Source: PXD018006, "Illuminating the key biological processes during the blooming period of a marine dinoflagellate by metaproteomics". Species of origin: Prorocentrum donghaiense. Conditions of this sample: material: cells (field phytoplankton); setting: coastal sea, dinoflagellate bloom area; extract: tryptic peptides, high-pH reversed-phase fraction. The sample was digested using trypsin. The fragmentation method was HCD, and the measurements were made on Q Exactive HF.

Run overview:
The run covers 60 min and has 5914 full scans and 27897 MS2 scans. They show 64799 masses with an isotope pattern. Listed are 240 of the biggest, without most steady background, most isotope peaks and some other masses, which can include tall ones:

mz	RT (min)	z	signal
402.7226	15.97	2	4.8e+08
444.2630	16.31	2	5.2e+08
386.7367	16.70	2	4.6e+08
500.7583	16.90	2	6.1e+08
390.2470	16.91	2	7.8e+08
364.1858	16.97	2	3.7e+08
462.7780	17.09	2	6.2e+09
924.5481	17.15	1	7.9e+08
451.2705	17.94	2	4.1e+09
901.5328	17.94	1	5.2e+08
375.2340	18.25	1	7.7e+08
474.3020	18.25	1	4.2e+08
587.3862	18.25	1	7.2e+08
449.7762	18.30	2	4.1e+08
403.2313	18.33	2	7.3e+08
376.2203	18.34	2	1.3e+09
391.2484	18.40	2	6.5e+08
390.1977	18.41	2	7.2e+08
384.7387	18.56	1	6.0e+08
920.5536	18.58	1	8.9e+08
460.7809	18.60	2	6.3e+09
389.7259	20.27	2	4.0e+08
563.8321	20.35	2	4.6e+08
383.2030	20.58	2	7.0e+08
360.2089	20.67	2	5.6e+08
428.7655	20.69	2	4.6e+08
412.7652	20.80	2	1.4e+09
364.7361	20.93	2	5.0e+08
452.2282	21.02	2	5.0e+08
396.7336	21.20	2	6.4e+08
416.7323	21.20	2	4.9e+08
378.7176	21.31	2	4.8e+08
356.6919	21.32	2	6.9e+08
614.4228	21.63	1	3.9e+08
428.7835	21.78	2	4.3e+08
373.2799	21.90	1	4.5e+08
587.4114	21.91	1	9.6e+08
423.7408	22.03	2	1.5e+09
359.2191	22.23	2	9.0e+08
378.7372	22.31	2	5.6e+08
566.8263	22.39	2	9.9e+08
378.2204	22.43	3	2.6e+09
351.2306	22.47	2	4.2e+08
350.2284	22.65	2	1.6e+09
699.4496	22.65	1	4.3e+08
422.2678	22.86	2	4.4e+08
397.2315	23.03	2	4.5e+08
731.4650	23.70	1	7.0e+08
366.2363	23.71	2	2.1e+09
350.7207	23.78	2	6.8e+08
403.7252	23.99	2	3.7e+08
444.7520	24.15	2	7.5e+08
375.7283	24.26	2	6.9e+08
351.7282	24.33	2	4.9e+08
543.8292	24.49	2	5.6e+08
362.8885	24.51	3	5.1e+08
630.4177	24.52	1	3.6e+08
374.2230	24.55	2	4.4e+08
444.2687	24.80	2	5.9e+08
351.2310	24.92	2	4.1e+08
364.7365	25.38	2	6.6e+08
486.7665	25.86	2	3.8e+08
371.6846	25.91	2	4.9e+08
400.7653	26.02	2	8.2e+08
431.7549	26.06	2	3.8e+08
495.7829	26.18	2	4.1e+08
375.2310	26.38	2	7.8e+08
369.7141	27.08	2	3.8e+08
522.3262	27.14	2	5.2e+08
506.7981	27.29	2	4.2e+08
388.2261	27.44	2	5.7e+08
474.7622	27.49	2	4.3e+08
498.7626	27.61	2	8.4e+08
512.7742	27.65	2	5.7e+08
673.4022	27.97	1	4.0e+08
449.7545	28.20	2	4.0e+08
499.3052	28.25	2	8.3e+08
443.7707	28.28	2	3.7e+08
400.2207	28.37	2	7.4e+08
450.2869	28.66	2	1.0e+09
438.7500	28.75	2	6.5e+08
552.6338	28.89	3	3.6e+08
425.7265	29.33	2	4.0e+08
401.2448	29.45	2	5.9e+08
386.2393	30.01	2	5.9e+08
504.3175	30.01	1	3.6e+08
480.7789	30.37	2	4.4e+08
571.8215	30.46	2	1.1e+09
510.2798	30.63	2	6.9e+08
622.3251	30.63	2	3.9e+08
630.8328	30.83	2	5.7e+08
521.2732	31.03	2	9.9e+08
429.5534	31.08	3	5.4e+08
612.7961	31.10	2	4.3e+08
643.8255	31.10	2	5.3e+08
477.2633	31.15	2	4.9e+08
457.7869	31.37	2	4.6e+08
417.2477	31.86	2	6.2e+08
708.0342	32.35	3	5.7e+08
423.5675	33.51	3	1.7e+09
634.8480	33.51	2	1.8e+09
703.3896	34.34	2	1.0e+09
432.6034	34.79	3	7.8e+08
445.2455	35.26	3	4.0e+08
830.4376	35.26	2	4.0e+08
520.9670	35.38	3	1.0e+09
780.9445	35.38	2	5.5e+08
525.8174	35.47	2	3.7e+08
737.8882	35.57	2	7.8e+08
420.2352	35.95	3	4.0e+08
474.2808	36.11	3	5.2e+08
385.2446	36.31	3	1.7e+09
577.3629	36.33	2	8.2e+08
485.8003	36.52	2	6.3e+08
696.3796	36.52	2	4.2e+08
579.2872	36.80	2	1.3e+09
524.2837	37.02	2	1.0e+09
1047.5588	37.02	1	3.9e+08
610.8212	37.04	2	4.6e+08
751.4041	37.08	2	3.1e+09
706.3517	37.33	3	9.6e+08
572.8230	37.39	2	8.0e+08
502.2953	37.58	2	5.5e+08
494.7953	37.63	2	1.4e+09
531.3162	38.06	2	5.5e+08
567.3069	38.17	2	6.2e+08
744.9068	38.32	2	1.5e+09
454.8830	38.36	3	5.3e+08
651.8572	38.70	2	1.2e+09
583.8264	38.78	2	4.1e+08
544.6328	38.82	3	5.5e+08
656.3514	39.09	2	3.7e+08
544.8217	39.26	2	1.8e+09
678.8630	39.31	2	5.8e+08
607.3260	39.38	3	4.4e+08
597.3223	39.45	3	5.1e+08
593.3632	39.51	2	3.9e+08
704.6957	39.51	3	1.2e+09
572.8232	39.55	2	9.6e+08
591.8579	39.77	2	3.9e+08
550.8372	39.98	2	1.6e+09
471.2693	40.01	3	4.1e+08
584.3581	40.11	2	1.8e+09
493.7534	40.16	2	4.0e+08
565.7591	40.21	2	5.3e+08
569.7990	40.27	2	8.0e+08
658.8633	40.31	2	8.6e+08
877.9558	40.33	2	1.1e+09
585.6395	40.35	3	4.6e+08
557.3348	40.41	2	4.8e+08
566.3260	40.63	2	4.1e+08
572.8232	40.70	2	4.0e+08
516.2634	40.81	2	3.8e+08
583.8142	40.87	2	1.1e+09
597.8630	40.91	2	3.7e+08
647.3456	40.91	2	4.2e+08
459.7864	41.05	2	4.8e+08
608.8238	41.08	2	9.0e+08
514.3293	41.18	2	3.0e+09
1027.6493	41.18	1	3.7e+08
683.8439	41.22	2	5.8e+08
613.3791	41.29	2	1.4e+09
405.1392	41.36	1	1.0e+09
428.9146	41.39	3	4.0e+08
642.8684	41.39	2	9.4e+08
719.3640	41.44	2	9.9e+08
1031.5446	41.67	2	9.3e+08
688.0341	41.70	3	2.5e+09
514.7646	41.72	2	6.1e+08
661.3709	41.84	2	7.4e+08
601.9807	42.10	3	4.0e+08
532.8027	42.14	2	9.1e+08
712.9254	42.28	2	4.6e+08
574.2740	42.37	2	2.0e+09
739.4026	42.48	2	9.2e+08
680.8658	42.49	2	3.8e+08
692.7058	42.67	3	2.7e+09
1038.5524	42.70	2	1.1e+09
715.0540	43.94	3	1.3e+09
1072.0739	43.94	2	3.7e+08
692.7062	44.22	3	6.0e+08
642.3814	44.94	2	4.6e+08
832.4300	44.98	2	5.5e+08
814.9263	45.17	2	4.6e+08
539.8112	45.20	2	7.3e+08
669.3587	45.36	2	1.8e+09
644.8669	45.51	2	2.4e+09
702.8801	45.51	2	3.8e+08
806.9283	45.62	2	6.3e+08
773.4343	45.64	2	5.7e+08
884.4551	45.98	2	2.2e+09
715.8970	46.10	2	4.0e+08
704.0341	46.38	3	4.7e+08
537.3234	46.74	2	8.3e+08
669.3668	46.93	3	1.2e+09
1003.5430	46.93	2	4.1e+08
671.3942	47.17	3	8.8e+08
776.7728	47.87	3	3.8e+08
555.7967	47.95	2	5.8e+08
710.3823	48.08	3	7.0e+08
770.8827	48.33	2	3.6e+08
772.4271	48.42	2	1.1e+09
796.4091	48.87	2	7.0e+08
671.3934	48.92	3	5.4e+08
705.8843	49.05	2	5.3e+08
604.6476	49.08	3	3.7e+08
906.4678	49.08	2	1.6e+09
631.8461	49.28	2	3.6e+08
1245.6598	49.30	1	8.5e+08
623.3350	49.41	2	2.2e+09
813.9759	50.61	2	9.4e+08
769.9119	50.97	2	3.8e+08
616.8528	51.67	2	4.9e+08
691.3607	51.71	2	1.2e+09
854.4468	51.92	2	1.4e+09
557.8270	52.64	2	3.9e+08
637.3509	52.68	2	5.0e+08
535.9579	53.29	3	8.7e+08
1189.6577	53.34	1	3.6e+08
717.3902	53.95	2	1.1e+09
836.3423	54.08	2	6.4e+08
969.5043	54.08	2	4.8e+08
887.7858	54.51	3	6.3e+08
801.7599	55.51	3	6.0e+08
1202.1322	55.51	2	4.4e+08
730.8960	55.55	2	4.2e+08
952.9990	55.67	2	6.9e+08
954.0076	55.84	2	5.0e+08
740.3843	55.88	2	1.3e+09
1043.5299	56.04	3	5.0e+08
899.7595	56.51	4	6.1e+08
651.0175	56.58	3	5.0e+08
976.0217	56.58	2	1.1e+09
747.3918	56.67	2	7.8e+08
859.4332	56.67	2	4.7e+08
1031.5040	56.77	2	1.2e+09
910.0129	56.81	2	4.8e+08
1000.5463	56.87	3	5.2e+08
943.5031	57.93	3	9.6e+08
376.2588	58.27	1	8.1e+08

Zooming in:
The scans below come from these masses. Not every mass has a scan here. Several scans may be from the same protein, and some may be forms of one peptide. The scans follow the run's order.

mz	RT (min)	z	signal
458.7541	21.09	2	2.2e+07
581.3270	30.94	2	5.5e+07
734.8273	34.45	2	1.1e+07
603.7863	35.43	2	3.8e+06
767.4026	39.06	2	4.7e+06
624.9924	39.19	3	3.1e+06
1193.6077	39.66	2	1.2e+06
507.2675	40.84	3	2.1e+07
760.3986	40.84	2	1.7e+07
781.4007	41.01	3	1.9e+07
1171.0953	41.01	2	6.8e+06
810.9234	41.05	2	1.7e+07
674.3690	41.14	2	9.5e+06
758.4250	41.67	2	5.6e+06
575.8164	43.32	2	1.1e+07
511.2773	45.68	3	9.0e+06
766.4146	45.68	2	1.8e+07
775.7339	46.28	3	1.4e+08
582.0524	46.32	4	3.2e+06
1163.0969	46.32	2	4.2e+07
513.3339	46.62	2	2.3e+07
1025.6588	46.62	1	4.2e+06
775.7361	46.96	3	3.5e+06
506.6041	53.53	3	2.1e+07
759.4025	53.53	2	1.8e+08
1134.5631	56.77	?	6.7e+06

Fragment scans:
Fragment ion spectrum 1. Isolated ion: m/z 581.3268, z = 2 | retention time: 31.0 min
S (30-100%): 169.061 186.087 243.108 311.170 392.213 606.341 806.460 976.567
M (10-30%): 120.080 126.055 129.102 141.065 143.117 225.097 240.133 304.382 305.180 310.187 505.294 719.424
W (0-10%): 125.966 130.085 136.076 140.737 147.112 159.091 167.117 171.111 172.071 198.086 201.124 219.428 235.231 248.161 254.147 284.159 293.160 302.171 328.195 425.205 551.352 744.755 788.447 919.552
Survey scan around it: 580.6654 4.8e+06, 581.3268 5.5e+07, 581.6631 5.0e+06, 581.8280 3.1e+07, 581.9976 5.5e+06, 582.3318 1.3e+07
Fragment matches:
| m/z | ion |
|---|---|
| 147.112 | y1 +K |
| 248.161 | y2 +T |
| 305.180 | y3 +G |
| 392.213 | y4 +S |
| 505.294 | y5 +I |
| 606.341 | y6 +T |
| 719.424 | y7 +L |
| 806.460 | y8 +S |
| 919.552 | y9 +L |
| 976.567 | y10 +G |
| 186.087 | b2 +AN |
| 243.108 | b3 +G |
| 129.102 | y1-H2O |
| 130.085 | y1-NH3 |
| 788.447 | y8-H2O |
| 169.061 | b2-NH3 |
| 225.097 | b3-H2O |
| 143.117 | int(GL-CO) |
| 171.111 | int(GL) |
| 172.071 | int(NG) |
| 201.124 | int(LS) |
| 284.159 | int(SLT-H2O) |
| 302.171 | int(SLT) |
Candidate peptides:
1. ANGLSLTISGTK: very high
Protein: Uncharacterized protein (PCOR1329_LOCUS39693, A0ABN9TLI3, Prorocentrum cordatum)

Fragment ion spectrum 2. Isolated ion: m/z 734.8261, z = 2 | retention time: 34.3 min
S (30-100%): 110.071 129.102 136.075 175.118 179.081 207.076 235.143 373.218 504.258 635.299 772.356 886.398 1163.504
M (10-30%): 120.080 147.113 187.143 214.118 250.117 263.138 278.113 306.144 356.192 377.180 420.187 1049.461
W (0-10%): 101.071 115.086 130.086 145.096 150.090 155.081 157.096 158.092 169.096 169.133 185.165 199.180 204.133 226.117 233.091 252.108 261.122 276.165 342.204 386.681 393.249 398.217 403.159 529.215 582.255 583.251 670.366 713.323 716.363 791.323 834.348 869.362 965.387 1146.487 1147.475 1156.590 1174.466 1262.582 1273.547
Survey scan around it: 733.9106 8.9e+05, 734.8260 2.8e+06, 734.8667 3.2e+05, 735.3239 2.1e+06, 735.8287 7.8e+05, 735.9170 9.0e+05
Fragment matches:
| m/z | ion |
|---|---|
| 175.118 | y1 +R |
| 276.165 | y2 +T |
| 373.218 | y3 +P |
| 504.258 | y4 +M |
| 635.299 | y5 +M |
| 772.356 | y6 +H |
| 386.681 | y6++ |
| 886.398 | y7 +N |
| 1049.461 | y8 +Y |
| 1163.504 | y9 +N |
| 582.255 | y9++ |
| 1262.582 | y10 +V |
| 207.076 | b1 +(+43.01)-Y |
| 306.144 | b2 +V |
| 420.187 | b3 +N |
| 583.251 | b4 +Y |
| 834.348 | b6 +NH |
| 965.387 | b7 +M |
| 158.092 | y1-NH3 |
| 356.192 | y3-NH3 |
| 1146.487 | y9-NH3 |
| 403.159 | b3-NH3 |
| 179.081 | a1 |
| 214.118 | int(VN) |
| 250.117 | int(NY-CO) |
| 252.108 | int(NH) |
| 278.113 | int(NY) |
| 377.180 | int(VNY) |
| 529.215 | int(NYNH) |
| 110.071 | imm(H) |
| 136.075 | imm(Y) |
Candidate peptides:
1. (+43.01)-YVNYNHMMPTR: high
Protein: 60S ribosomal protein L27 (PCOR1329_LOCUS39326, A0ABN9TIU4, Prorocentrum cordatum)

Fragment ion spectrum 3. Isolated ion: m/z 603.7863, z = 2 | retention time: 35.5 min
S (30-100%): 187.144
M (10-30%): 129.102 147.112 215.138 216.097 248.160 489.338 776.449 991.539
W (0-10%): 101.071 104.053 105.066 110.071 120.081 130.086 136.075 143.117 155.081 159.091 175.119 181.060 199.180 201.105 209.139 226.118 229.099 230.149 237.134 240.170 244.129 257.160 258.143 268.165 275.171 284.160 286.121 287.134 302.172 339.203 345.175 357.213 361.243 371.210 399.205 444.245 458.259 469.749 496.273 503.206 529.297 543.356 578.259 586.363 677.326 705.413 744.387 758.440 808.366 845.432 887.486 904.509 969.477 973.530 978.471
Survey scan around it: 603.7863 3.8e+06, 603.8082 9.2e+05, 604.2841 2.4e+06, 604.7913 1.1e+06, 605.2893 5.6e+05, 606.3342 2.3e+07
Fragment matches:
| m/z | ion |
|---|---|
| 147.112 | y1 +K |
| 275.171 | y2 +Q |
| 578.259 | y5 +GMD |
| 677.326 | y6 +V |
| 808.366 | y7 +M |
| 978.471 | y9 +GI |
| 229.099 | b2 +MP |
| 286.121 | b3 +G |
| 399.205 | b4 +I |
| 129.102 | y1-H2O |
| 130.086 | y1-NH3 |
| 257.160 | y2-H2O |
| 258.143 | y2-NH3 |
| 201.105 | a2 |
| 371.210 | a4 |
| 101.071 | imm(Q) |
| 104.053 | imm(M) |
Candidate peptides:
1. MPGIMVGMDQK: high
Protein: Actin (PCOR1329_LOCUS68338, A0ABN9WKX6, Prorocentrum cordatum)

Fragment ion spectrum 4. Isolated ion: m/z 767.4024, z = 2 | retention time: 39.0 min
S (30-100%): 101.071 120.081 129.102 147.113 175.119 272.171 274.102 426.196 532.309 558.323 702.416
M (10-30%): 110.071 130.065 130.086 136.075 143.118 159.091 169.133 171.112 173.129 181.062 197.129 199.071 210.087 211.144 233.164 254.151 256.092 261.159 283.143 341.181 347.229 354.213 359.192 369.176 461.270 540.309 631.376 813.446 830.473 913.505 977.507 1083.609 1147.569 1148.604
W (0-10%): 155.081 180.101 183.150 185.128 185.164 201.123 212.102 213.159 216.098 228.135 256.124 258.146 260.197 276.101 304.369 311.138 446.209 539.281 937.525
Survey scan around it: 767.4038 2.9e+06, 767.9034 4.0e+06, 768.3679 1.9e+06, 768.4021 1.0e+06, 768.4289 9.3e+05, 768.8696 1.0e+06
Fragment matches:
| m/z | ion |
|---|---|
| 147.113 | y1 +K |
| 260.197 | y2 +L |
| 347.229 | y3 +S |
| 461.270 | y4 +N |
| 532.309 | y5 +A |
| 631.376 | y6 +V |
| 702.416 | y7 +A |
| 830.473 | y8 +Q |
| 977.507 | y9 +M(+15.99) |
| 274.102 | b3 +ESG |
| 129.102 | y1-H2O |
| 130.086 | y1-NH3 |
| 813.446 | y8-NH3 |
| 913.505 | y9-CH4SO |
| 1083.609 | y11-CH4SO |
| 199.071 | b2-H2O |
| 256.092 | b3-H2O |
| 369.176 | b4-H2O |
| 426.196 | b5-H2O |
| 539.281 | b6-H2O |
| 228.135 | int(GLG) |
| 258.146 | int(SGL) |
| 446.209 | int(GLM(+15.99)Q) |
| 101.071 | imm(Q) |
Candidate peptides:
1. ESGLGLM(+15.99)QAVANSLK: very high
Protein: Thioredoxin domain-containing protein (PCOR1329_LOCUS47370, A0ABN9UCN9, Prorocentrum cordatum)

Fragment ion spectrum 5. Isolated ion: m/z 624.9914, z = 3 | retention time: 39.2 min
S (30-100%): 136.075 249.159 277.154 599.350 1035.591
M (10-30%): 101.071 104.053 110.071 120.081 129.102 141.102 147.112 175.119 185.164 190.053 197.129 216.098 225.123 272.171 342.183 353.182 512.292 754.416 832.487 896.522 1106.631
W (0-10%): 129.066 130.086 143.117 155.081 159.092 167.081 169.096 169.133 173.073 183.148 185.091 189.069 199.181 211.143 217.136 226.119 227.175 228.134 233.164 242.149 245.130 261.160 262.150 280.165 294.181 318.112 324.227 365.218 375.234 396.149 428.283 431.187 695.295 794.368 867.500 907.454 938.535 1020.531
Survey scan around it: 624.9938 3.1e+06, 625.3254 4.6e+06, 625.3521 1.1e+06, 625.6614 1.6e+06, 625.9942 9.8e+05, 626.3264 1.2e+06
Fragment matches:
| m/z | ion |
|---|---|
| 175.119 | y1 +R |
| 262.150 | y2 +S |
| 375.234 | y3 +L |
| 512.292 | y4 +H |
| 754.416 | y6 +EL |
| 867.500 | y7 +L |
| 938.535 | y8 +A |
| 1035.591 | y9 +P |
| 1106.631 | y10 +A |
| 277.154 | b2 +YL |
| 249.159 | a2 |
| 141.102 | int(AP-CO) |
| 169.096 | int(AP) |
| 189.069 | int(MG) |
| 216.098 | int(SQ) |
| 217.136 | int(LM-CO) |
| 245.130 | int(LM) |
| 101.071 | imm(Q) |
| 104.053 | imm(M) |
| 110.071 | imm(H) |
| 136.075 | imm(Y) |
Candidate peptides:
1. YLMGSSQAPALELHLSR: very high
Protein: Pseudouridine synthase RsuA/RluA-like domain-containing protein (PCOR1329_LOCUS40567, A0ABN9WAV6, Prorocentrum cordatum)

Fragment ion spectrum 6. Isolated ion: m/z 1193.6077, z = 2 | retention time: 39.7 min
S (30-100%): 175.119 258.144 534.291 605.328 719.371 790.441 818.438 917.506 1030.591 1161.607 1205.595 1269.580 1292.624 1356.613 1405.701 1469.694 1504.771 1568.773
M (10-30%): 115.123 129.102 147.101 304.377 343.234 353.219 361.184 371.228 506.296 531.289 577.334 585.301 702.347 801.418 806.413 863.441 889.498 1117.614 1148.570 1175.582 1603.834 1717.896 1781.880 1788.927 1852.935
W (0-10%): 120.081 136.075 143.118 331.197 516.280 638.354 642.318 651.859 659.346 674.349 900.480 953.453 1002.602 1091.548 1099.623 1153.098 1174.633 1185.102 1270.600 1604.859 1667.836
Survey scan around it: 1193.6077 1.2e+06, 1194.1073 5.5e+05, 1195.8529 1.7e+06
Fragment matches: no ion series assigned
Candidate peptides: unassigned

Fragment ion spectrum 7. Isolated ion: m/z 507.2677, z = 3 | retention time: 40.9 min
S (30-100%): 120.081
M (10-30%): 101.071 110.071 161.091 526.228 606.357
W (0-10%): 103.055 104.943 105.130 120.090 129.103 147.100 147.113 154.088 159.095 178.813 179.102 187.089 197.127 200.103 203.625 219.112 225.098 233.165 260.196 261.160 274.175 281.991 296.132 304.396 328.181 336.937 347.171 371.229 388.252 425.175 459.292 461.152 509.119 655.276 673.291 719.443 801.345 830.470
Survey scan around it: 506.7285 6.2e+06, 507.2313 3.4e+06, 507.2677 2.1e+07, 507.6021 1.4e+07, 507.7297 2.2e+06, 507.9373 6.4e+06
Fragment matches:
| m/z | ion |
|---|---|
| 147.113 | y1 +K |
| 260.196 | y2 +L |
| 388.252 | y3 +Q |
| 459.292 | y4 +A |
| 606.357 | y5 +F |
| 719.443 | y6 +L |
| 225.098 | b2 +HS |
| 296.132 | b3 +A |
| 425.175 | b4 +E |
| 526.228 | b5 +T |
| 673.291 | b6 +F |
| 801.345 | b7 +Q |
| 129.103 | y1-H2O |
| 371.229 | y3-NH3 |
| 830.470 | y7-NH3 |
| 655.276 | b6-H2O |
| 200.103 | int(AQ) |
| 219.112 | int(FA) |
| 233.165 | int(LF-CO) |
| 261.160 | int(LF) |
| 347.171 | int(FAQ) |
| 101.071 | imm(Q) |
| 110.071 | imm(H) |
| 120.081 | imm(F) |
Candidate peptides:
1. HSAETFQLFAQLK: very high
Protein: a variant or close relative of Nuclear segregation protein (PCOR1329_LOCUS48721, A0ABN9UJS8, Prorocentrum cordatum)

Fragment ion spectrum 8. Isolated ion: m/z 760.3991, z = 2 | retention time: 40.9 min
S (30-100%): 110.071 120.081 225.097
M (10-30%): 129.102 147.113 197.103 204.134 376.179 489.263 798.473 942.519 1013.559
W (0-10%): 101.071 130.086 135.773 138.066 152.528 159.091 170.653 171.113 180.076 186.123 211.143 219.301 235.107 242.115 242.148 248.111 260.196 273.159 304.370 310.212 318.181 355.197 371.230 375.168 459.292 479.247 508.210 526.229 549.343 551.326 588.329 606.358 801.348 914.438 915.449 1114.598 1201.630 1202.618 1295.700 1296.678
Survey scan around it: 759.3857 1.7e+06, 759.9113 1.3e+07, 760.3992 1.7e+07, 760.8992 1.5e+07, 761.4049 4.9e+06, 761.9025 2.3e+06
Same neutral mass as scan 7, at another charge and at about the same time. Shared peaks include that scan's b2, b5, b7, y1, y2, y4 and y5.
Fragment matches:
| m/z | ion |
|---|---|
| 147.113 | y1 +K |
| 260.196 | y2 +L |
| 459.292 | y4 +AQ |
| 606.358 | y5 +F |
| 1295.700 | y11 |
| 225.097 | b2 +HS |
| 526.229 | b5 +AET |
| 801.348 | b7 +FQ |
| 914.438 | b8 +L |
| 129.102 | y1-H2O |
| 130.086 | y1-NH3 |
| 371.230 | y3-NH3 |
| 508.210 | b5-H2O |
| 197.103 | a2 |
| 242.148 | int(QL) |
| 101.071 | imm(Q) |
| 110.071 | imm(H) |
| 120.081 | imm(F) |
| 915.449 | b8 isotope |
Candidate peptides:
1. HSAETFQLFAQLK: very high
Protein: a variant or close relative of Nuclear segregation protein (PCOR1329_LOCUS48721, A0ABN9UJS8, Prorocentrum cordatum)

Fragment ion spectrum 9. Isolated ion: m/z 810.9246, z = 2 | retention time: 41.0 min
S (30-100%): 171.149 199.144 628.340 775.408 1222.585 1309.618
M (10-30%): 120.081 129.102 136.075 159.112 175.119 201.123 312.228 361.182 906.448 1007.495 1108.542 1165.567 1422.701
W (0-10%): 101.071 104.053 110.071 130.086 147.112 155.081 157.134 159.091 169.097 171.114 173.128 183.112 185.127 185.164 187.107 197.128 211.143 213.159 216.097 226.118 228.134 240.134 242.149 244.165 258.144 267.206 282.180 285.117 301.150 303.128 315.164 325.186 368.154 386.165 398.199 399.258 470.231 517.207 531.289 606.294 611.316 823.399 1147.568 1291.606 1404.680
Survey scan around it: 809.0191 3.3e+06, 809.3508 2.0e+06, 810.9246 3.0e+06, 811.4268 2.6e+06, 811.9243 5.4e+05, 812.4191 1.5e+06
Fragment matches:
| m/z | ion |
|---|---|
| 175.119 | y1 +R |
| 361.182 | y3 +GE |
| 531.289 | y5 +GI |
| 628.340 | y6 +P |
| 775.408 | y7 +F |
| 906.448 | y8 +M |
| 1007.495 | y9 +T |
| 1108.542 | y10 +T |
| 1165.567 | y11 +G |
| 1222.585 | y12 +G |
| 1309.618 | y13 +S |
| 1422.701 | y14 +L |
| 199.144 | b2 +VV |
| 312.228 | b3 +L |
| 399.258 | b4 +S |
| 1147.568 | b12 |
| 611.316 | y6-NH3 |
| 1291.606 | y13-H2O |
| 1404.680 | y14-H2O |
| 171.149 | a2 |
| 155.081 | int(PG) |
| 171.114 | int(GI) |
| 173.128 | int(LS-CO) |
| 183.112 | int(LS-H2O) |
| 185.164 | int(VL-CO) |
| 201.123 | int(LS) |
| 213.159 | int(VL) |
| 216.097 | int(GGT) |
| 228.134 | int(GIG) |
| 240.134 | int(LSG-H2O) |
| 258.144 | int(LSG) |
| 303.128 | int(SGGT) |
| 315.164 | int(LSGG) |
| 325.186 | int(PGIG) |
| 104.053 | imm(M) |
| 120.081 | imm(F) |
Candidate peptides:
1. VVLSGGTTMFPGIGER: very high
Protein: Actin (PCOR1329_LOCUS68338, A0ABN9WKX6, Prorocentrum cordatum)

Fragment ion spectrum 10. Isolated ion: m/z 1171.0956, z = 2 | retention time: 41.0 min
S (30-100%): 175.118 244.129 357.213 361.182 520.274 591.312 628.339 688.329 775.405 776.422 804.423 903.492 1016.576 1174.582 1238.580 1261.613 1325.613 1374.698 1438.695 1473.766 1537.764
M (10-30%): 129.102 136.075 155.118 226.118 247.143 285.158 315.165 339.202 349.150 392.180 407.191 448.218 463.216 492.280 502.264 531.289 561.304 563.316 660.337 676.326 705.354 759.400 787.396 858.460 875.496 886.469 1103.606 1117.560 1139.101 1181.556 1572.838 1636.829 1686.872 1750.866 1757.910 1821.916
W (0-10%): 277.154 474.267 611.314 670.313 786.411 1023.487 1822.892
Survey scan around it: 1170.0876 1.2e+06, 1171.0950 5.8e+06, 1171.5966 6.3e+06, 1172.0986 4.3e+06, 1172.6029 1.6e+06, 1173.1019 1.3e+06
Against scan 9, the neutral mass is about 720.34 Da heavier. Shared peaks include scan 9's y1, y3, y5, y6 and y7.
Fragment matches:
| m/z | ion |
|---|---|
| 175.118 | y1 +R |
| 361.182 | y3 +GE |
| 474.267 | y4 +I |
| 531.289 | y5 +G |
| 628.339 | y6 +P |
| 775.405 | y7 +F |
| 1023.487 | y9 +TM(+15.99) |
| 1181.556 | y11 +GT |
| 1238.580 | y12 +G |
| 1325.613 | y13 +S |
| 1438.695 | y14 +L |
| 1537.764 | y15 +V |
| 1636.829 | y16 +V |
| 1750.866 | y17 +N |
| 1821.916 | y18 +A |
| 244.129 | b2 +KD |
| 357.213 | b3 +L |
| 520.274 | b4 +Y |
| 591.312 | b5 +A |
| 705.354 | b6 +N |
| 804.423 | b7 +V |
| 903.492 | b8 +V |
| 1016.576 | b9 +L |
| 1103.606 | b10 +S |
| 611.314 | y6-NH3 |
| 1117.560 | y11-CH4SO |
| 1174.582 | y12-CH4SO |
| 1261.613 | y13-CH4SO |
| 1374.698 | y14-CH4SO |
| 1473.766 | y15-CH4SO |
| 1572.838 | y16-CH4SO |
| 1686.872 | y17-CH4SO |
| 1757.910 | y18-CH4SO |
| 226.118 | b2-H2O |
| 339.202 | b3-H2O |
| 502.264 | b4-H2O |
| 688.329 | b6-NH3 |
| 786.411 | b7-H2O |
| 787.396 | b7-NH3 |
| 886.469 | b8-NH3 |
| 492.280 | a4 |
| 563.316 | a5 |
| 875.496 | a8 |
| 1139.101 | precursor-CH4SO++ |
| 277.154 | int(LY) |
| 315.165 | int(LSGG) |
| 349.150 | int(YAN) |
| 392.180 | int(DLY) |
| 448.218 | int(YANV) |
| 463.216 | int(DLYA) |
| 136.075 | imm(Y) |
Candidate peptides:
1. KDLYANVVLSGGTTM(+15.99)FPGIGER: very high
Protein: Actin (PCOR1329_LOCUS68338, A0ABN9WKX6, Prorocentrum cordatum)

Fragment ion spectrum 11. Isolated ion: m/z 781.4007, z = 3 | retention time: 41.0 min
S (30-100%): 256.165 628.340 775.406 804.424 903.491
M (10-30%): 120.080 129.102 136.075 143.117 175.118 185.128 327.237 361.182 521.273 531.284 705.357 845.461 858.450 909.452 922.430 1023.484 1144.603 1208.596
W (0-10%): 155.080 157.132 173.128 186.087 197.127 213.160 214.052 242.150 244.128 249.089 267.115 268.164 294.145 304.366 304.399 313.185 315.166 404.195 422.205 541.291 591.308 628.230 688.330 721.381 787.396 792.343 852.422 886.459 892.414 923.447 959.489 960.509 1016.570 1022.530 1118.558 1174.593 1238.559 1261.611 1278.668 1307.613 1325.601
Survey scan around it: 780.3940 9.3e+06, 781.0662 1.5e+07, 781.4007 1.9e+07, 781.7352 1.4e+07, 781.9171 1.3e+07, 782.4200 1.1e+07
Fragment matches:
| m/z | ion |
|---|---|
| 175.118 | y1 +R |
| 361.182 | y3 +GE |
| 531.284 | y5 +GI |
| 628.340 | y6 +P |
| 775.406 | y7 +F |
| 922.430 | y8 +M(+15.99) |
| 1023.484 | y9 +T |
| 1238.559 | y12 +GGT |
| 1325.601 | y13 +S |
| 244.128 | b2 +KD |
| 591.308 | b5 +LYA |
| 705.357 | b6 +N |
| 804.424 | b7 +V |
| 903.491 | b8 +V |
| 1016.570 | b9 +L |
| 959.489 | y9-CH4SO |
| 1261.611 | y13-CH4SO |
| 1307.613 | y13-H2O |
| 688.330 | b6-NH3 |
| 787.396 | b7-NH3 |
| 886.459 | b8-NH3 |
| 155.080 | int(PG) |
| 186.087 | int(AN) |
| 213.160 | int(VL) |
| 249.089 | int(TM(+15.99)) |
| 268.164 | int(PGI) |
| 313.185 | int(NVV) |
| 315.166 | int(LSGG) |
| 120.080 | imm(F) |
| 136.075 | imm(Y) |
Candidate peptides:
1. KDLYANVVLSGGTTM(+15.99)FPGIGER via the M+1 peak: very high
Protein: Actin (PCOR1329_LOCUS68338, A0ABN9WKX6, Prorocentrum cordatum)

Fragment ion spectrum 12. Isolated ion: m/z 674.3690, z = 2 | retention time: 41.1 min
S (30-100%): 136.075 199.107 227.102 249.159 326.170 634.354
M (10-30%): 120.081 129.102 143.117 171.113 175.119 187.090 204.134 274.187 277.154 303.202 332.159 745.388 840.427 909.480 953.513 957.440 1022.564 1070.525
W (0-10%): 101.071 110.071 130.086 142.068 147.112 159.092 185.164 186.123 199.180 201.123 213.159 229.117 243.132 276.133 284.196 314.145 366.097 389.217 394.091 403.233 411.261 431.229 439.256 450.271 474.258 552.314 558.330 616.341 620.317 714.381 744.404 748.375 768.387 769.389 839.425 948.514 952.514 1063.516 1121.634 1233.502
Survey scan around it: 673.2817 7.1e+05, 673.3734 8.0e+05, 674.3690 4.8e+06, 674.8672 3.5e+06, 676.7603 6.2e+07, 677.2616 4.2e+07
Fragment matches:
| m/z | ion |
|---|---|
| 147.112 | y1 +K |
| 204.134 | y2 +G |
| 303.202 | y3 +V |
| 450.271 | y4 +F |
| 634.354 | y6 +PS |
| 909.480 | y8 +FQ |
| 1022.564 | y9 +L |
| 1121.634 | y10 +V |
| 227.102 | b2 +PE |
| 326.170 | b3 +V |
| 439.256 | b4 +L |
| 714.381 | b6 +FQ |
| 129.102 | y1-H2O |
| 130.086 | y1-NH3 |
| 186.123 | y2-H2O |
| 616.341 | y6-H2O |
| 744.404 | y7-H2O |
| 745.388 | y7-NH3 |
| 552.314 | y10-H2O++ |
| 199.107 | a2 |
| 411.261 | a4 |
| 185.164 | int(VL-CO) |
| 201.123 | int(EV-CO) |
| 213.159 | int(VL) |
| 229.117 | int(EV) |
| 276.133 | int(FQ) |
| 332.159 | int(PSF) |
| 389.217 | int(LFQ) |
| 431.229 | int(PSFV) |
| 101.071 | imm(Q) |
| 120.081 | imm(F) |
Candidate peptides:
1. PEVLFQPSFVGK: very high
Protein: Actin (PCOR1329_LOCUS68338, A0ABN9WKX6, Prorocentrum cordatum)

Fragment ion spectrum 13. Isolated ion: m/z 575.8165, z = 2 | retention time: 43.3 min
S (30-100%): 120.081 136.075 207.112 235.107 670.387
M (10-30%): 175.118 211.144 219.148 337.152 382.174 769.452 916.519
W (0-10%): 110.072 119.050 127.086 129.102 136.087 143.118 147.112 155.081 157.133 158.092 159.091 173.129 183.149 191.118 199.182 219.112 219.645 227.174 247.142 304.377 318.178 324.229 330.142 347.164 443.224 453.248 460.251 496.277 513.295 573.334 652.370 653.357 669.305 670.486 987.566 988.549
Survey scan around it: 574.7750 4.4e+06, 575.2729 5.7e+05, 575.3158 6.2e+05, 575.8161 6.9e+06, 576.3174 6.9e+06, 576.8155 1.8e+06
Fragment matches:
| m/z | ion |
|---|---|
| 175.118 | y1 +R |
| 347.164 | y3 +GD |
| 460.251 | y4 +I |
| 573.334 | y5 +L |
| 670.387 | y6 +P |
| 769.452 | y7 +V |
| 916.519 | y8 +F |
| 987.566 | y9 +A |
| 235.107 | b2 +YA |
| 382.174 | b3 +F |
| 158.092 | y1-NH3 |
| 330.142 | y3-NH3 |
| 443.224 | y4-NH3 |
| 652.370 | y6-H2O |
| 653.357 | y6-NH3 |
| 207.112 | a2 |
| 183.149 | int(PL-CO) |
| 191.118 | int(AF-CO) |
| 199.182 | int(LI-CO) |
| 211.144 | int(PL) |
| 219.112 | int(AF) |
| 219.148 | int(FV-CO) |
| 227.174 | int(LI) |
| 247.142 | int(FV) |
| 318.178 | int(AFV) |
| 324.229 | int(PLI) |
| 496.277 | int(PLIGD) |
| 120.081 | imm(F) |
| 136.075 | imm(Y) |
Candidate peptides:
1. YAFVPLIGDR: very high
Protein: Uncharacterized protein (PCOR1329_LOCUS8266, A0ABN9Q2Q9, Prorocentrum cordatum)

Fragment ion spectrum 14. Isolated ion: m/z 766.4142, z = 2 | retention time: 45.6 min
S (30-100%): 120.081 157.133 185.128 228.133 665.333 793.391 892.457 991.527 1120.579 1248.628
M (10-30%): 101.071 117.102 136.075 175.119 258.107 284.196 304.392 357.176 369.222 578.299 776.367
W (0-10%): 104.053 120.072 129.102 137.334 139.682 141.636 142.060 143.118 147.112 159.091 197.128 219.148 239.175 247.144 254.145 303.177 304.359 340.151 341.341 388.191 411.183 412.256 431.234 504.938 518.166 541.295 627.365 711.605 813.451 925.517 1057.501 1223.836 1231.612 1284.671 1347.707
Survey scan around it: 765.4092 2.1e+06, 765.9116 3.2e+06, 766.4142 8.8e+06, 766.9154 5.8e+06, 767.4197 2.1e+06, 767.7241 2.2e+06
Fragment matches:
| m/z | ion |
|---|---|
| 175.119 | y1 +R |
| 303.177 | y2 +Q |
| 431.234 | y3 +Q |
| 578.299 | y4 +F |
| 665.333 | y5 +S |
| 793.391 | y6 +Q |
| 892.457 | y7 +V |
| 991.527 | y8 +V |
| 1120.579 | y9 +E |
| 1248.628 | y10 +Q |
| 1347.707 | y11 +V |
| 185.128 | b2 +AL |
| 284.196 | b3 +V |
| 412.256 | b4 +Q |
| 541.295 | b5 +E |
| 776.367 | y6-NH3 |
| 388.191 | y6-H2O++ |
| 1231.612 | y10-NH3 |
| 157.133 | a2 |
| 228.133 | int(VQ) |
| 258.107 | int(QE) |
| 357.176 | int(VQE) |
| 101.071 | imm(Q) |
| 120.081 | imm(F) |
Candidate peptides:
1. ALVQEVVQSFQQR: very high
Protein: Uncharacterized protein (PCOR1329_LOCUS83561, A0ABN9YCA1, Prorocentrum cordatum)

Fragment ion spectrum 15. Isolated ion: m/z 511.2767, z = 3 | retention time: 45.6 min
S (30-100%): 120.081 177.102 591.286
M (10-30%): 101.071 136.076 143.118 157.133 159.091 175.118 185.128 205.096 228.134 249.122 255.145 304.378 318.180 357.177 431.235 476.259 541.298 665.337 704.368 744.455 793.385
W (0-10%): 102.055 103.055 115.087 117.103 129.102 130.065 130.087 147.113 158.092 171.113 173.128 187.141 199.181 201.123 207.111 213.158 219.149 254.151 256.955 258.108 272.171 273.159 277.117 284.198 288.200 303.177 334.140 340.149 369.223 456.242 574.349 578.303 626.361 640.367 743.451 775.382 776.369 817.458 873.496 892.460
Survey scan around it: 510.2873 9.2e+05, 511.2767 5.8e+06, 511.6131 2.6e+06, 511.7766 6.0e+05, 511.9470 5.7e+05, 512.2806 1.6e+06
Same neutral mass as scan 14, in a different charge state and at about the same time. Shared peaks include scan 14's b3, b5, y1, y2, y3, y4, y5 and y7.
Fragment matches:
| m/z | ion |
|---|---|
| 175.118 | y1 +R |
| 303.177 | y2 +Q |
| 431.235 | y3 +Q |
| 578.303 | y4 +F |
| 665.337 | y5 +S |
| 892.460 | y7 +VQ |
| 185.128 | b2 +AL |
| 284.198 | b3 +V |
| 541.298 | b5 +QE |
| 640.367 | b6 +V |
| 158.092 | y1-NH3 |
| 775.382 | y6-H2O |
| 776.369 | y6-NH3 |
| 157.133 | a2 |
| 357.177 | int(VQE) |
| 456.242 | int(VQEV) |
| 101.071 | imm(Q) |
| 102.055 | imm(E) |
| 120.081 | imm(F) |
Candidate peptides:
1. ALVQEVVQSFQQR: very high
Protein: Uncharacterized protein (PCOR1329_LOCUS83561, A0ABN9YCA1, Prorocentrum cordatum)

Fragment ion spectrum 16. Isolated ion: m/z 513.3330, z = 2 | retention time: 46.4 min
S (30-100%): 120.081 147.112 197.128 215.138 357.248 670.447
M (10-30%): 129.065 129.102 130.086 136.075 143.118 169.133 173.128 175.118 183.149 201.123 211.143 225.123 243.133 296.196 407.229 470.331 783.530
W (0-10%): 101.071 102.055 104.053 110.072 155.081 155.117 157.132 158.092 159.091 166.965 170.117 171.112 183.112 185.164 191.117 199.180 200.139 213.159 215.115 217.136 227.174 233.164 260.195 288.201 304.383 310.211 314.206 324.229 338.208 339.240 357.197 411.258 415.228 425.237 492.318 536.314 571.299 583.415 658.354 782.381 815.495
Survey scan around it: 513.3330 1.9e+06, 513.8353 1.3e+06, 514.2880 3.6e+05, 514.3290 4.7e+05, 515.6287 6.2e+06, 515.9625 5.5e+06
Fragment matches:
| m/z | ion |
|---|---|
| 147.112 | y1 +K |
| 260.195 | y2 +I |
| 357.248 | y3 +P |
| 470.331 | y4 +L |
| 583.415 | y5 +I |
| 670.447 | y6 +S |
| 783.530 | y7 +L |
| 243.133 | b2 +EI |
| 129.102 | y1-H2O |
| 130.086 | y1-NH3 |
| 339.240 | y3-H2O |
| 225.123 | b2-H2O |
| 338.208 | b3-H2O |
| 425.237 | b4-H2O |
| 102.055 | a1 |
| 215.138 | a2 |
| 173.128 | int(LS-CO) |
| 183.112 | int(LS-H2O) |
| 183.149 | int(LP-CO) |
| 199.180 | int(IL-CO) |
| 201.123 | int(LS) |
| 211.143 | int(LP) |
| 227.174 | int(IL) |
| 296.196 | int(ILS-H2O) |
| 314.206 | int(ILS) |
| 324.229 | int(ILP) |
| 411.258 | int(SILP) |
Candidate peptides:
1. EILSILPIK: very high
Protein: Uncharacterized protein (PCOR1329_LOCUS83561, A0ABN9YCA1, Prorocentrum cordatum)

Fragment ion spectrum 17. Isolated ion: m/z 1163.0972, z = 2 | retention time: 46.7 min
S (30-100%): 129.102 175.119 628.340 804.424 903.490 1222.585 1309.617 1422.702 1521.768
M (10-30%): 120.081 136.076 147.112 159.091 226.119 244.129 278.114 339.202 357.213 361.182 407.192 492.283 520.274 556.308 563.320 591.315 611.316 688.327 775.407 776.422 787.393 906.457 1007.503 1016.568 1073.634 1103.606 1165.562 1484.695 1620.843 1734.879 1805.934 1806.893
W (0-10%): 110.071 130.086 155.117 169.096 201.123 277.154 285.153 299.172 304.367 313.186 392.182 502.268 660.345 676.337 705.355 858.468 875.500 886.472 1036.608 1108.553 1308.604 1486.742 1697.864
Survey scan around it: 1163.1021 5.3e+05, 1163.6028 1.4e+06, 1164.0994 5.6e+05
Relative to scan 10, the neutral mass is about 16.00 Da lighter. Shared peaks include that scan's b7, b8, b9, b10, y1, y3, y6 and y7. Shifted by that mass: that scan's y9 to 1007.503, y11 to 1165.562, y12 to 1222.585, y13 to 1309.617, y14 to 1422.702.
Fragment matches:
| m/z | ion |
|---|---|
| 175.119 | y1 +R |
| 361.182 | y3 +GE |
| 628.340 | y6 +PGI |
| 775.407 | y7 +F |
| 906.457 | y8 +M |
| 1007.503 | y9 +T |
| 1108.553 | y10 +T |
| 1165.562 | y11 +G |
| 1222.585 | y12 +G |
| 1309.617 | y13 +S |
| 1422.702 | y14 +L |
| 1521.768 | y15 +V |
| 1620.843 | y16 +V |
| 1734.879 | y17 +N |
| 1805.934 | y18 +A |
| 244.129 | b2 +KD |
| 357.213 | b3 +L |
| 520.274 | b4 +Y |
| 591.315 | b5 +A |
| 705.355 | b6 +N |
| 804.424 | b7 +V |
| 903.490 | b8 +V |
| 1016.568 | b9 +L |
| 1103.606 | b10 +S |
| 1697.864 | b16 |
| 611.316 | y6-NH3 |
| 226.119 | b2-H2O |
| 339.202 | b3-H2O |
| 502.268 | b4-H2O |
| 688.327 | b6-NH3 |
| 787.393 | b7-NH3 |
| 886.472 | b8-NH3 |
| 492.283 | a4 |
| 563.320 | a5 |
| 875.500 | a8 |
| 201.123 | int(LS) |
| 277.154 | int(LY) |
| 285.153 | int(ANV) |
| 313.186 | int(NVV) |
| 392.182 | int(DLY) |
| 120.081 | imm(F) |
| 136.076 | imm(Y) |
Candidate peptides:
1. KDLYANVVLSGGTTMFPGIGER: very high
Protein: Actin (PCOR1329_LOCUS68338, A0ABN9WKX6, Prorocentrum cordatum)

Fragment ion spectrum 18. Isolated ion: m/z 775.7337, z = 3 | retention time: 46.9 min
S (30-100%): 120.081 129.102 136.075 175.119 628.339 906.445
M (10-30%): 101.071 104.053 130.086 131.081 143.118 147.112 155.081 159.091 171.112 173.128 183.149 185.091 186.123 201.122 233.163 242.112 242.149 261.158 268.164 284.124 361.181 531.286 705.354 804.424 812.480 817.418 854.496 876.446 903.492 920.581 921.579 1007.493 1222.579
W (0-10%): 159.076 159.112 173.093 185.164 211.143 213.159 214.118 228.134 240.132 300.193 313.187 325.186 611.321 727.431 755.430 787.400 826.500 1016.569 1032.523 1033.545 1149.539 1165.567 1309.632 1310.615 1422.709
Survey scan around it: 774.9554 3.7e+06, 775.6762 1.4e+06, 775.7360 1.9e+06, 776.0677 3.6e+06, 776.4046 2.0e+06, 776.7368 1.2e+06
Same neutral mass as scan 17, at another charge and at about the same time. The peaks in common include that scan's y3, y6, y8, y9, y11, y12, y13 and y14.
Fragment matches:
| m/z | ion |
|---|---|
| 175.119 | y1 +R |
| 361.181 | y3 +GE |
| 531.286 | y5 +GI |
| 628.339 | y6 +P |
| 906.445 | y8 +MF |
| 1007.493 | y9 +T |
| 1165.567 | y11 +GT |
| 1222.579 | y12 +G |
| 1309.632 | y13 +S |
| 1422.709 | y14 +L |
| 705.354 | b6 |
| 804.424 | b7 +V |
| 903.492 | b8 +V |
| 1016.569 | b9 +L |
| 611.321 | y6-NH3 |
| 1032.523 | y20-H2O++ |
| 787.400 | b7-NH3 |
| 131.081 | int(GT-CO) |
| 143.118 | int(GI-CO) |
| 155.081 | int(PG) |
| 159.076 | int(GT) |
| 171.112 | int(GI) |
| 173.128 | int(LS-CO) |
| 185.164 | int(VL-CO) |
| 186.123 | int(NV-CO) |
| 201.122 | int(LS) |
| 213.159 | int(VL) |
| 214.118 | int(NV) |
| 228.134 | int(GIG) |
| 268.164 | int(PGI) |
| 300.193 | int(VLS) |
| 313.187 | int(NVV) |
| 325.186 | int(PGIG) |
| 104.053 | imm(M) |
| 120.081 | imm(F) |
| 136.075 | imm(Y) |
Candidate peptides:
1. KDLYANVVLSGGTTMFPGIGER: very high
Protein: Actin (PCOR1329_LOCUS68338, A0ABN9WKX6, Prorocentrum cordatum)

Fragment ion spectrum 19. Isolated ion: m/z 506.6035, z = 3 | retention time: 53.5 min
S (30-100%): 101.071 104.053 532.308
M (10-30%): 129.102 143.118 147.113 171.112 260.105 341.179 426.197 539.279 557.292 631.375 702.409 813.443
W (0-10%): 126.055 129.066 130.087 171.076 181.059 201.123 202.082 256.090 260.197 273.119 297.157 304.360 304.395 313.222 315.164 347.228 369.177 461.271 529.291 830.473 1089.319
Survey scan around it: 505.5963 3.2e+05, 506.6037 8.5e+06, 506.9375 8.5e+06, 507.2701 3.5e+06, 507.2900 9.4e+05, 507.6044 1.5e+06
Against scan 4, this peptide measures about 16.00 Da lighter. Shared peaks include that scan's y1, y2, y3, y4, y5, y6, y7 and y8.
Fragment matches:
| m/z | ion |
|---|---|
| 147.113 | y1 +K |
| 260.197 | y2 +L |
| 347.228 | y3 +S |
| 461.271 | y4 +N |
| 532.308 | y5 +A |
| 631.375 | y6 +V |
| 702.409 | y7 +A |
| 830.473 | y8 +Q |
| 557.292 | b6 |
| 129.102 | y1-H2O |
| 130.087 | y1-NH3 |
| 813.443 | y8-NH3 |
| 529.291 | y10-NH3++ |
| 256.090 | b3-H2O |
| 369.177 | b4-H2O |
| 426.197 | b5-H2O |
| 539.279 | b6-H2O |
| 143.118 | int(GL-CO) |
| 171.112 | int(GL) |
| 201.123 | int(SL) |
| 202.082 | int(NS) |
| 260.105 | int(MQ) |
| 273.119 | int(ANS) |
| 297.157 | int(NSL-H2O) |
| 315.164 | int(NSL) |
| 101.071 | imm(Q) |
| 104.053 | imm(M) |
Candidate peptides:
1. ESGLGLMQAVANSLK: very high
Protein: Thioredoxin domain-containing protein (PCOR1329_LOCUS47370, A0ABN9UCN9, Prorocentrum cordatum)

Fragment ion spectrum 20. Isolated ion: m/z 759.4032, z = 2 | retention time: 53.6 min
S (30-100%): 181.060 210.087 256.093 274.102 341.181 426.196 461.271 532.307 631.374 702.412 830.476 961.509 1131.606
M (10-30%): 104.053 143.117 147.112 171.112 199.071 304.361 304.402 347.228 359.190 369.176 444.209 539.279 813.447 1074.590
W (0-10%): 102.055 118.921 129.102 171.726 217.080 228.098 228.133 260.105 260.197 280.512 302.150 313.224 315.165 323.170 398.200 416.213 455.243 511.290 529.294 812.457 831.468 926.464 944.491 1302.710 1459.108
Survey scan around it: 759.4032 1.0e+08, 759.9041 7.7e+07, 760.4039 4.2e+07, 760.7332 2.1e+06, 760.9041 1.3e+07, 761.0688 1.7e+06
Same neutral mass as scan 19, in a different charge state and at about the same time. The peaks in common include scan 19's y1, y2, y3, y4, y5, y6, y7 and y8.
Fragment matches:
| m/z | ion |
|---|---|
| 147.112 | y1 +K |
| 260.197 | y2 +L |
| 347.228 | y3 +S |
| 461.271 | y4 +N |
| 532.307 | y5 +A |
| 631.374 | y6 +V |
| 702.412 | y7 +A |
| 830.476 | y8 +Q |
| 961.509 | y9 +M |
| 1074.590 | y10 +L |
| 1131.606 | y11 +G |
| 217.080 | b2 +ES |
| 274.102 | b3 +G |
| 444.209 | b5 +LG |
| 129.102 | y1-H2O |
| 812.457 | y8-H2O |
| 813.447 | y8-NH3 |
| 944.491 | y9-NH3 |
| 529.294 | y10-NH3++ |
| 199.071 | b2-H2O |
| 256.093 | b3-H2O |
| 369.176 | b4-H2O |
| 426.196 | b5-H2O |
| 539.279 | b6-H2O |
| 102.055 | a1 |
| 416.213 | a5 |
| 143.117 | int(GL-CO) |
| 171.112 | int(GL) |
| 228.133 | int(GLG) |
| 260.105 | int(MQ) |
| 302.150 | int(GLM) |
| 315.165 | int(NSL) |
| 104.053 | imm(M) |
Candidate peptides:
1. ESGLGLMQAVANSLK: very high
Protein: Thioredoxin domain-containing protein (PCOR1329_LOCUS47370, A0ABN9UCN9, Prorocentrum cordatum)

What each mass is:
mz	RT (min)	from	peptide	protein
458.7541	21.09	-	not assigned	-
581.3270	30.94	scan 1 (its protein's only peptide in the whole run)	ANGLSLTISGTK	Uncharacterized protein (A0ABN9TLI3) (rests on one peptide)
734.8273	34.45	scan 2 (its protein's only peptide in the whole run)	(+43.01)-YVNYNHMMPTR	60S ribosomal protein L27 (A0ABN9TIU4) (rests on one peptide)
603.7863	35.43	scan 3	MPGIMVGMDQK	Actin (A0ABN9WKX6)
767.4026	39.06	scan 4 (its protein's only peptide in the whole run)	ESGLGLM(+15.99)QAVANSLK	Thioredoxin domain-containing protein (A0ABN9UCN9) (rests on one peptide)
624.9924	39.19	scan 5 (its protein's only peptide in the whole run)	YLMGSSQAPALELHLSR	Pseudouridine synthase RsuA/RluA-like domain-containing protein (A0ABN9WAV6) (rests on one peptide)
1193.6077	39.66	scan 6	not assigned	-
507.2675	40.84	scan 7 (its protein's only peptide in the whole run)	HSAETFQLFAQLK	a variant or close relative of Nuclear segregation protein (A0ABN9UJS8) (rests on one peptide)
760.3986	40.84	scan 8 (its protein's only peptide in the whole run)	HSAETFQLFAQLK	a variant or close relative of Nuclear segregation protein (A0ABN9UJS8) (rests on one peptide)
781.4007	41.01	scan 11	KDLYANVVLSGGTTM(+15.99)FPGIGER via the M+1 peak	Actin (A0ABN9WKX6)
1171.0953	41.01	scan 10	KDLYANVVLSGGTTM(+15.99)FPGIGER	Actin (A0ABN9WKX6)
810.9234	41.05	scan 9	VVLSGGTTMFPGIGER	Actin (A0ABN9WKX6)
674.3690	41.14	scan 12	PEVLFQPSFVGK	Actin (A0ABN9WKX6)
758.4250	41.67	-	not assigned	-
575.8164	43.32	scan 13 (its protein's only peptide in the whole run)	YAFVPLIGDR	Uncharacterized protein (A0ABN9Q2Q9) (rests on one peptide)
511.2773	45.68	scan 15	ALVQEVVQSFQQR	Uncharacterized protein (A0ABN9YCA1)
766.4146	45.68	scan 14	ALVQEVVQSFQQR	Uncharacterized protein (A0ABN9YCA1)
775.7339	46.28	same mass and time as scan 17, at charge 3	KDLYANVVLSGGTTMFPGIGER	Actin (A0ABN9WKX6)
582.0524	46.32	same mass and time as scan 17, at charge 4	KDLYANVVLSGGTTMFPGIGER	Actin (A0ABN9WKX6)
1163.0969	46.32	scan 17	KDLYANVVLSGGTTMFPGIGER	Actin (A0ABN9WKX6)
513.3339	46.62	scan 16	EILSILPIK	Uncharacterized protein (A0ABN9YCA1)
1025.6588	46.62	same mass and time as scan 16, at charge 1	EILSILPIK	Uncharacterized protein (A0ABN9YCA1)
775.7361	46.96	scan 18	KDLYANVVLSGGTTMFPGIGER	Actin (A0ABN9WKX6)
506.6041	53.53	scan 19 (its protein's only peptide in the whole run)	ESGLGLMQAVANSLK	Thioredoxin domain-containing protein (A0ABN9UCN9) (rests on one peptide)
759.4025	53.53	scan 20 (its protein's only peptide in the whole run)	ESGLGLMQAVANSLK	Thioredoxin domain-containing protein (A0ABN9UCN9) (rests on one peptide)
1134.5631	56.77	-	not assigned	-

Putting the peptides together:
- Scans 3, 9, 10, 11, 12, 17 and 18: 4 peptides of Actin (PCOR1329_LOCUS68338, A0ABN9WKX6, Prorocentrum cordatum). These scans cover residues 72-82, 290-301 and 323-344 of its 407 residues.
- Scans 14, 15 and 16: 2 peptides of Uncharacterized protein (PCOR1329_LOCUS83561, A0ABN9YCA1, Prorocentrum cordatum). These scans cover residues 307-315 and 581-593 of its 2172 residues.